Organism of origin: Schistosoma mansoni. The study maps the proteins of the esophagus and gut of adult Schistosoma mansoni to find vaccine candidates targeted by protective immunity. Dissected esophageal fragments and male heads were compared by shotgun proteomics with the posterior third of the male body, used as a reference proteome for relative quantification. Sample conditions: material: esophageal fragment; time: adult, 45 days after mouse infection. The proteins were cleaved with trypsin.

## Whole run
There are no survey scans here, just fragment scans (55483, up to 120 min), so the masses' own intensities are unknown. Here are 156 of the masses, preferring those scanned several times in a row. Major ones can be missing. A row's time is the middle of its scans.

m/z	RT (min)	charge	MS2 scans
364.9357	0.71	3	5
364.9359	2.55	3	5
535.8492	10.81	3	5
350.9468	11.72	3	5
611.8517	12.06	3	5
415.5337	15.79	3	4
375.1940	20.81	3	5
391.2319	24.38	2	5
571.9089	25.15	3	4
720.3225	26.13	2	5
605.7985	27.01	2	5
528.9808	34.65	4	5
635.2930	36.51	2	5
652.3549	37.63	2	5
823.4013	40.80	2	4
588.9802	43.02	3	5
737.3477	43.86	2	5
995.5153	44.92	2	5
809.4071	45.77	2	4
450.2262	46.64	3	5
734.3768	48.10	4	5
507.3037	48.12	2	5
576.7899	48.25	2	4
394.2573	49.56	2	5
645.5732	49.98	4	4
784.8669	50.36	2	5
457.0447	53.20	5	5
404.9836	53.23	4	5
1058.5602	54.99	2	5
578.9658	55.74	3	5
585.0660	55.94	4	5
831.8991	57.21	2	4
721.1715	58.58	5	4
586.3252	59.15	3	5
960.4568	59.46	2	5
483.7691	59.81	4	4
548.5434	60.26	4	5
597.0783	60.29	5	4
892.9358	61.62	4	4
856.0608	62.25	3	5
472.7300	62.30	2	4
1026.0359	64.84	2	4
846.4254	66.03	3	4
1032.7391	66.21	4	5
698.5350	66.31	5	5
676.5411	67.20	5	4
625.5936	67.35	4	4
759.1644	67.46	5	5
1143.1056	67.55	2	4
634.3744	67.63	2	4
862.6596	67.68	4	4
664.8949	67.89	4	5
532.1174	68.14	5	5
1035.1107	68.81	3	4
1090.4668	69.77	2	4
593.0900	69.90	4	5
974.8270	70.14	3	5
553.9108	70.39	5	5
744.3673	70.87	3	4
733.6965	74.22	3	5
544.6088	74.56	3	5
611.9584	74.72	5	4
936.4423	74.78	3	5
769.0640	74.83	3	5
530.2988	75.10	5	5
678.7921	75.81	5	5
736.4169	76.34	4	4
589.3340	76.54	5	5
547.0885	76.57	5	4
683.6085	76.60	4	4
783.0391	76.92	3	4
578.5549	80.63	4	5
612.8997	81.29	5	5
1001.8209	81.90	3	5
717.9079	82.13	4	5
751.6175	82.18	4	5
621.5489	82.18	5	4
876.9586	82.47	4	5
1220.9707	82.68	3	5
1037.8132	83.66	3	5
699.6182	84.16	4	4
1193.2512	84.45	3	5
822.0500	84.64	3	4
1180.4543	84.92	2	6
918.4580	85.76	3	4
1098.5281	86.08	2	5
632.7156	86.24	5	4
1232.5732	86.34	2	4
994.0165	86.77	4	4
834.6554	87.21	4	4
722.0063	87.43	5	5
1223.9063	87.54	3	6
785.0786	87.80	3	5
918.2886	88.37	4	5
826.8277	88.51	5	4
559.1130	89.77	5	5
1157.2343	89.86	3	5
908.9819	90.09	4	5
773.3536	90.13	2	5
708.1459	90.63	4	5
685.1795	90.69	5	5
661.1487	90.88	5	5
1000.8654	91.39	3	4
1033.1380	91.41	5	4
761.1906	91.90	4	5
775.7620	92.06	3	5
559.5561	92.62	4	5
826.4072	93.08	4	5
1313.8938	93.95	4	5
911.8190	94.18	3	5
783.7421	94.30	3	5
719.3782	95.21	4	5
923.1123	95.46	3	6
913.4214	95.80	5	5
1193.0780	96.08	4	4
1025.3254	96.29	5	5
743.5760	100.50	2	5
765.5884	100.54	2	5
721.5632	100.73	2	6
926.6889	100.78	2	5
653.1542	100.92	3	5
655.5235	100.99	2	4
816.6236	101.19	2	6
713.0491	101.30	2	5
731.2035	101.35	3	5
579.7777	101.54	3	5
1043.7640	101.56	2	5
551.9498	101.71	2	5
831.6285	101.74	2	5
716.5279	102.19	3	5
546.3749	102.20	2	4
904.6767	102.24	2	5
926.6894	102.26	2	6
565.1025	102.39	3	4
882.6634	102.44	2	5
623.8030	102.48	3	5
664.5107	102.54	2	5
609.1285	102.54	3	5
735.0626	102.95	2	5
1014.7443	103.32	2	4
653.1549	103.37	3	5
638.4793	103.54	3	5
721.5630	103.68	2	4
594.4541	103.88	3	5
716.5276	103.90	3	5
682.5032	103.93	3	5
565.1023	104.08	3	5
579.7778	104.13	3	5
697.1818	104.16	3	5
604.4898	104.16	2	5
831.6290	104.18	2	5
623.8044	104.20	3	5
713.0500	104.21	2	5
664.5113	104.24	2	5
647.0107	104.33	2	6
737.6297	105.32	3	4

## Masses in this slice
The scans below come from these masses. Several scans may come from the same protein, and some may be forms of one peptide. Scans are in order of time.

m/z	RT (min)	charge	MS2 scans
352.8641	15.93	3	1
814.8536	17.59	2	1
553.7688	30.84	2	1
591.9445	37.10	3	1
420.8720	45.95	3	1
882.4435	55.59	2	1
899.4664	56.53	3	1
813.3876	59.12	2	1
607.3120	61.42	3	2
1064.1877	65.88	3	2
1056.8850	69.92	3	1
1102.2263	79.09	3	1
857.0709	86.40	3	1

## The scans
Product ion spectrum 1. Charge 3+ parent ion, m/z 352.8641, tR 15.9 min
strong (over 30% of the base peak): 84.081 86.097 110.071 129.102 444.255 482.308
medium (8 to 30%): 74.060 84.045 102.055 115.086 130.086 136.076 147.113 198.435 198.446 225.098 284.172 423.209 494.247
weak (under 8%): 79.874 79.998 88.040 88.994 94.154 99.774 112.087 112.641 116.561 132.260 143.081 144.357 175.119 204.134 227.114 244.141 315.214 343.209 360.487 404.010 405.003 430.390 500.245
Assignments: 74.060: y1++; 84.045: E-H2O immonium; 84.081: K-NH3 immonium; 86.097: L/I immonium; 102.055: E immonium; 110.071: H immonium; 112.087: R-NH3 immonium; 129.102: y1-H2O; 130.086: y1-NH3; 147.113: y1; 227.114: b2-NH3; 244.141: b2; 284.172: y2; 315.214: a3; 343.209: b3; 444.255: b4; 500.245: y4
Proposed sequence: SRVTISEHK [99%]
From: Epsin 4/enthoprotin, putative (A0A3Q0KN75)

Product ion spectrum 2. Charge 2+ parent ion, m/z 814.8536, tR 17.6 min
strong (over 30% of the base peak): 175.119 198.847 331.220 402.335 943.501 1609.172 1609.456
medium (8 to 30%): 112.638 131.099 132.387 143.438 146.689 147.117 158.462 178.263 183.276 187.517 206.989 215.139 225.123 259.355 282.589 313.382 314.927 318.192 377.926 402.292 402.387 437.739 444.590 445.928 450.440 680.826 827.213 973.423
Assignments: no assignments
Proposed sequence: unidentified

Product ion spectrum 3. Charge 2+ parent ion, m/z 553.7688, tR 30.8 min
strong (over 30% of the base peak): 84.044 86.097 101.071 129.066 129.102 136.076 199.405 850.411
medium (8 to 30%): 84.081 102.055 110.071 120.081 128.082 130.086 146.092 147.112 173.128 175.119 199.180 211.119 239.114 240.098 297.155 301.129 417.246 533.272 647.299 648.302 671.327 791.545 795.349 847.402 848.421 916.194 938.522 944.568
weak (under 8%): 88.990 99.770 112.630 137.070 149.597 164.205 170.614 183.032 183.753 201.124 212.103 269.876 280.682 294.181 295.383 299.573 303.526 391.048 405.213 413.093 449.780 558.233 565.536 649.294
Assignments: 84.044: E-H2O immonium; 84.081: K-NH3 immonium; 101.071: a1; 102.055: E immonium; 120.081: F immonium; 129.102: y1-H2O; 130.086: y1-NH3; 147.112: y1; 239.114: b2-H2O; 240.098: b2-NH3; 294.181: y2; 297.155: internal QPA; 405.213: y3-H2O; 795.349: b7-H2O; 850.411: y7
Proposed sequence: QQPAQMEFK [75%]
From: Epsin 4/enthoprotin, putative (A0A3Q0KN75), if the peptide is right

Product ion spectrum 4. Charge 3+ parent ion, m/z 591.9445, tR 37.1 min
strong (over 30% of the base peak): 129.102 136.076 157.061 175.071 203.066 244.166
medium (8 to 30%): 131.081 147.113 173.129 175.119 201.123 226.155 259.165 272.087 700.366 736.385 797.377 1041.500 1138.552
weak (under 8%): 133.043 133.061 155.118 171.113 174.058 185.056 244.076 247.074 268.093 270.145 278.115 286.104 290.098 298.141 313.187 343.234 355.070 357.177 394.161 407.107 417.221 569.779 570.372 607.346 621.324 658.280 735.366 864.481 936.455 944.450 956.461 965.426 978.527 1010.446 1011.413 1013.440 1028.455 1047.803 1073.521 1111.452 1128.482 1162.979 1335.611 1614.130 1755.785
Assignments: 129.102: y1-H2O; 136.076: Y immonium; 147.113: y1; 173.129: internal SL-CO; 175.071: a2; 185.056: b2-H2O; 201.123: internal SL; 203.066: b2; 226.155: y2-H2O; 244.166: y2; 272.087: b3-H2O; 278.115: internal YN; 290.098: b3; 343.234: y3; 394.161: internal ETY; 607.346: y5; 736.385: y6; 864.481: y7; 978.527: y8
Proposed sequence: SDSLDDYNKETYVPK [99%]
From: Epsin 4/enthoprotin, putative (A0A3Q0KN75)

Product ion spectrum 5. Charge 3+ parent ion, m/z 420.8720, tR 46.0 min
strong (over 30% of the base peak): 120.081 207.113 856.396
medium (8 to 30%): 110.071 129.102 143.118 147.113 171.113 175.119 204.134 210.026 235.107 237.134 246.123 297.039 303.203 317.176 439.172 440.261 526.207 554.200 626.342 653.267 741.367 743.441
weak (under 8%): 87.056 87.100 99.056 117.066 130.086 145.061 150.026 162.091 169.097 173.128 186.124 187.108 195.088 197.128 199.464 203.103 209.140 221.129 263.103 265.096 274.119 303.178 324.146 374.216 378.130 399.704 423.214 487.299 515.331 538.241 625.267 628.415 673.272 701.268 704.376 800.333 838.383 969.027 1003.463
Assignments: 110.071: H immonium; 117.066: internal GS-CO; 120.081: F immonium; 129.102: y1-H2O; 130.086: y1-NH3; 143.118: a2; 145.061: internal GS; 147.113: y1; 171.113: b2; 186.124: y2-H2O; 187.108: y2-NH3; 204.134: y2; 207.113: internal SF-CO; 209.140: internal HV-CO; 235.107: internal SF; 237.134: internal HV; 263.103: internal FD; 303.203: y3; 324.146: internal WH; 378.130: internal FDD; 423.214: internal WHV; 439.172: internal DWH; 440.261: y4; 538.241: internal DWHV; 554.200: internal DDWH; 626.342: y5; 741.367: y6; 838.383: y7-H2O; 856.396: y7; 1003.463: y8
Proposed sequence: LGSFDDWHVGK [99%]
From: Epsin 4/enthoprotin, putative (A0A3Q0KN75)

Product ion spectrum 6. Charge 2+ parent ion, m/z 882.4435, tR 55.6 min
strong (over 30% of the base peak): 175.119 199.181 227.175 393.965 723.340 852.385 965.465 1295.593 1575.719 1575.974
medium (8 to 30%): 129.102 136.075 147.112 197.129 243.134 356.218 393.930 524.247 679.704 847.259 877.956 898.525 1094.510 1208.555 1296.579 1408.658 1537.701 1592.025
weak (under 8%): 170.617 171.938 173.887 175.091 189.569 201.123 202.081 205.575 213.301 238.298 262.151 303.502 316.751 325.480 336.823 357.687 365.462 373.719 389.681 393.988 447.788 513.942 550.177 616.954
Assignments: 136.075: Y immonium; 175.119: y1; 199.181: a2; 201.123: internal IS; 202.081: internal SN; 227.175: b2; 243.134: internal IE; 356.218: b3; 524.247: y4; 723.340: y6; 852.385: y7; 965.465: y8; 1094.510: y9; 1208.555: y10; 1295.593: y11; 1408.658: y12; 1537.701: y13
Proposed sequence: LIEISNELEAQYGER [99%]
From: Putative apoptosis regulator bax (G4VRL9)

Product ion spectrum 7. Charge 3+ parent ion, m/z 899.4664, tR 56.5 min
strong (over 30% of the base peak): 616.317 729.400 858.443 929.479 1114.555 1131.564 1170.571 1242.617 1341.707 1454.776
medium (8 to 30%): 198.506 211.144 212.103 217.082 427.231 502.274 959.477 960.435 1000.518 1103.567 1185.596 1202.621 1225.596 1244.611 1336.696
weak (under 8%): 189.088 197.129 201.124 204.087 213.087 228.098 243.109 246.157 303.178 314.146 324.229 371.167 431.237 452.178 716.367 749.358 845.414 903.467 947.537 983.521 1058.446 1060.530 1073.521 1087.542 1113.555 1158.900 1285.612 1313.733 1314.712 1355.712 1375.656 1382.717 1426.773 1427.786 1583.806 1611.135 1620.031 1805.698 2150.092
Assignments: 189.088: internal SE-CO; 201.124: internal SL; 211.144: internal PL; 217.082: internal SE; 228.098: b3-H2O; 243.109: internal GAN; 303.178: y2; 314.146: internal NAQ; 324.229: internal PLL; 427.231: internal LNAQ; 431.237: y3; 502.274: y4; 616.317: y5; 729.400: y6; 858.443: y7; 929.479: y8; 959.477: b9; 1000.518: y9; 1060.530: b10; 1103.567: a11; 1113.555: b11-H2O; 1114.555: y10; 1131.564: b11; 1185.596: y11; 1225.596: y12-NH3; 1242.617: y12; 1341.707: b13; 1355.712: y13; 1454.776: b14
Proposed sequence: ASSLSELRDTAPLLGANAAELNAQQR [99%]
From: Putative cop9 signalosome complex subunit (A0A3Q0KN54)

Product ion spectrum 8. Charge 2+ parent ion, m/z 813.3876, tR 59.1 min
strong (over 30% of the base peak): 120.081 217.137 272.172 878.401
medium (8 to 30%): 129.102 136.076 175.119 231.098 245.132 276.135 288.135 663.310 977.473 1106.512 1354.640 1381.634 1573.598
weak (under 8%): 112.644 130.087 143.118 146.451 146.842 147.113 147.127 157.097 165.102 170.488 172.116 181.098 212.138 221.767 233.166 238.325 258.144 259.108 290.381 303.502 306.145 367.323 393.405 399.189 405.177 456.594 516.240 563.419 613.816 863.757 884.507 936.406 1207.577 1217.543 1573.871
Assignments: 120.081: F immonium; 217.137: a2; 231.098: y2; 245.132: b2; 276.135: internal FQ; 405.177: internal FQE; 516.240: y4; 663.310: y5; 878.401: y7; 977.473: y8; 1106.512: y9; 1217.543: y10-NH3; 1381.634: y11
Proposed sequence: MIFQEVSQFREPD [99%]
From: Mitogen-activated protein kinase (A0A3Q0KFK2)

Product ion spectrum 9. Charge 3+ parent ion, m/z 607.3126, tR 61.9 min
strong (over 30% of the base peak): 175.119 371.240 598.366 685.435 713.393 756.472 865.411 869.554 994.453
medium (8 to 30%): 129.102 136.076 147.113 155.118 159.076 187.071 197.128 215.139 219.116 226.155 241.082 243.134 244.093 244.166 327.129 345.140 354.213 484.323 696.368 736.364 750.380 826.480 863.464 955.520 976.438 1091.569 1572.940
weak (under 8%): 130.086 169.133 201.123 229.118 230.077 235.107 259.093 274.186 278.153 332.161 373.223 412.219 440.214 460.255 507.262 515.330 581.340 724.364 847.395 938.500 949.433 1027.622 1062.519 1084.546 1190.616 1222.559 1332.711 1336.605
Assignments: 169.133: internal PV-CO; 175.119: y1; 197.128: internal PV; 201.123: internal LD-CO; 215.139: internal EL-CO; 226.155: b2; 229.118: internal LD; 230.077: internal DN; 235.107: internal FS; 241.082: internal EE-H2O; 243.134: internal EL; 259.093: internal EE; 274.186: y2; 332.161: internal PFS; 354.213: y3-NH3; 371.240: y3; 373.223: b3; 440.214: internal DNLP; 460.255: b4; 484.323: y4; 581.340: y5-NH3; 598.366: y5; 696.368: y6-NH3; 713.393: y6; 736.364: b6; 826.480: y7; 847.395: b7-H2O; 865.411: b7; 938.500: y8-NH3; 955.520: y8; 976.438: b8-H2O; 994.453: b8; 1222.559: b10; 1336.605: b11
Proposed sequence: KPFSFEEELDNLPVR [99%]
From: Mitogen-activated protein kinase (A0A3Q0KFK2)
Probable co-eluting peptide: DAGTIAGLNILR (2+), giving 187.071: b2; 244.093: b3; 345.140: b4; 515.330: y4; 685.435: y6; 756.472: y7; 869.554: y8; 1027.622: y10

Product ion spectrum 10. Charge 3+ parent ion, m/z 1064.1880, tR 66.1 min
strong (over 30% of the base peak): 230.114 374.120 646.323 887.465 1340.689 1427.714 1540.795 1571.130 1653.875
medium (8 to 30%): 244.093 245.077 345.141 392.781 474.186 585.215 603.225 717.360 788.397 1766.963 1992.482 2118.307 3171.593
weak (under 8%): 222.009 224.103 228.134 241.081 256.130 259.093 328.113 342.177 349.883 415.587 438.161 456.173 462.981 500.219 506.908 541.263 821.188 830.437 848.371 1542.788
Assignments: no assignments
Proposed sequence: no reliable match

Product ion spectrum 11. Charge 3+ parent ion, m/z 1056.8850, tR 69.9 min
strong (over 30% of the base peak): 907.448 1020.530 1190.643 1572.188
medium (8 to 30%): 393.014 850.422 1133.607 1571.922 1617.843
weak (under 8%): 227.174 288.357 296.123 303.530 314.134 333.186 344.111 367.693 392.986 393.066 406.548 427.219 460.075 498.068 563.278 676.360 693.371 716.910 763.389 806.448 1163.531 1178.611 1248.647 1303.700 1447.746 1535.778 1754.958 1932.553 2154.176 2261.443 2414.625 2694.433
Assignments: 227.174: b2; 296.123: internal PSE-H2O; 314.134: internal PSE; 333.186: y3; 427.219: internal PSEL; 563.278: y5; 676.360: y6; 693.371: b6; 763.389: y7; 806.448: b7; 850.422: y8; 907.448: y9; 1020.530: y10; 1133.607: y11; 1178.611: b11; 1190.643: y12; 1303.700: y13; 1447.746: b14-H2O; 1535.778: b15-NH3
Proposed sequence: LITNNHLSDGLSLSSPSELGILGSSLTEASR [90%]
From: Putative cop9 signalosome complex subunit (A0A3Q0KN54)

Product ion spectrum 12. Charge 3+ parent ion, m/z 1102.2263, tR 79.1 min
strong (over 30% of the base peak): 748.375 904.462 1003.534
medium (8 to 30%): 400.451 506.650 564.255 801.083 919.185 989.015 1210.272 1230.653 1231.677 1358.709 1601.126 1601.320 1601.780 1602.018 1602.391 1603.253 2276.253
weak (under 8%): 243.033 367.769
Assignments: no assignments
Proposed sequence: no reliable match

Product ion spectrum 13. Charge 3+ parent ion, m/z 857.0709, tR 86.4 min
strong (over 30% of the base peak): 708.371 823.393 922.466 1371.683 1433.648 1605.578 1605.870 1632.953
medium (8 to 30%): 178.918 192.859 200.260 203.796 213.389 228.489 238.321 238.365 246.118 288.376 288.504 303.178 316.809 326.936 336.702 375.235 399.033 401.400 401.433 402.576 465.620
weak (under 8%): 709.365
Assignments: 375.235: y3; 708.371: y6; 823.393: y7; 922.466: y8
Proposed sequence: YTDLNYIGEGAYGMVVDAFDTVR [60%]
From: Mitogen-activated protein kinase (A0A3Q0KFK2), if the peptide is right

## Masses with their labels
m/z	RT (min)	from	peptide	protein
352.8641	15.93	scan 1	SRVTISEHK	Epsin 4/enthoprotin, putative (A0A3Q0KN75)
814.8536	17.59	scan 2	not assigned	-
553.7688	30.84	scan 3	QQPAQMEFK (uncertain)	Epsin 4/enthoprotin, putative (A0A3Q0KN75), if the peptide is right
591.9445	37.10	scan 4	SDSLDDYNKETYVPK	Epsin 4/enthoprotin, putative (A0A3Q0KN75)
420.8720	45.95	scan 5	LGSFDDWHVGK	Epsin 4/enthoprotin, putative (A0A3Q0KN75)
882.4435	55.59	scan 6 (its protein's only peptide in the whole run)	LIEISNELEAQYGER	Putative apoptosis regulator bax (G4VRL9) (rests on one peptide)
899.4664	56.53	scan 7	ASSLSELRDTAPLLGANAAELNAQQR	Putative cop9 signalosome complex subunit (A0A3Q0KN54)
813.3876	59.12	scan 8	MIFQEVSQFREPD	Mitogen-activated protein kinase (A0A3Q0KFK2)
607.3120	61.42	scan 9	KPFSFEEELDNLPVR	Mitogen-activated protein kinase (A0A3Q0KFK2)
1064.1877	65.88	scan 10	not assigned	-
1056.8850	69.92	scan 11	LITNNHLSDGLSLSSPSELGILGSSLTEASR	Putative cop9 signalosome complex subunit (A0A3Q0KN54)
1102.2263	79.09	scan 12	not assigned	-
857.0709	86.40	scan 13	YTDLNYIGEGAYGMVVDAFDTVR (uncertain)	Mitogen-activated protein kinase (A0A3Q0KFK2), if the peptide is right

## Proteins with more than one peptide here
- Scans 1, 4 and 5: 3 peptides of Epsin 4/enthoprotin, putative (A0A3Q0KN75). These scans cover residues 187-201, 211-219 and 227-237 of its 583 residues. Scan 3 may belong here too.
- Scans 7 and 11: 2 peptides of Putative cop9 signalosome complex subunit (A0A3Q0KN54). These scans cover residues 118-148 and 264-289 of its 593 residues.
- Scans 8 and 9: 2 peptides of Mitogen-activated protein kinase (A0A3Q0KFK2). These scans cover residues 320-334 and 339-351 of its 351 residues. Scan 13 may belong here too.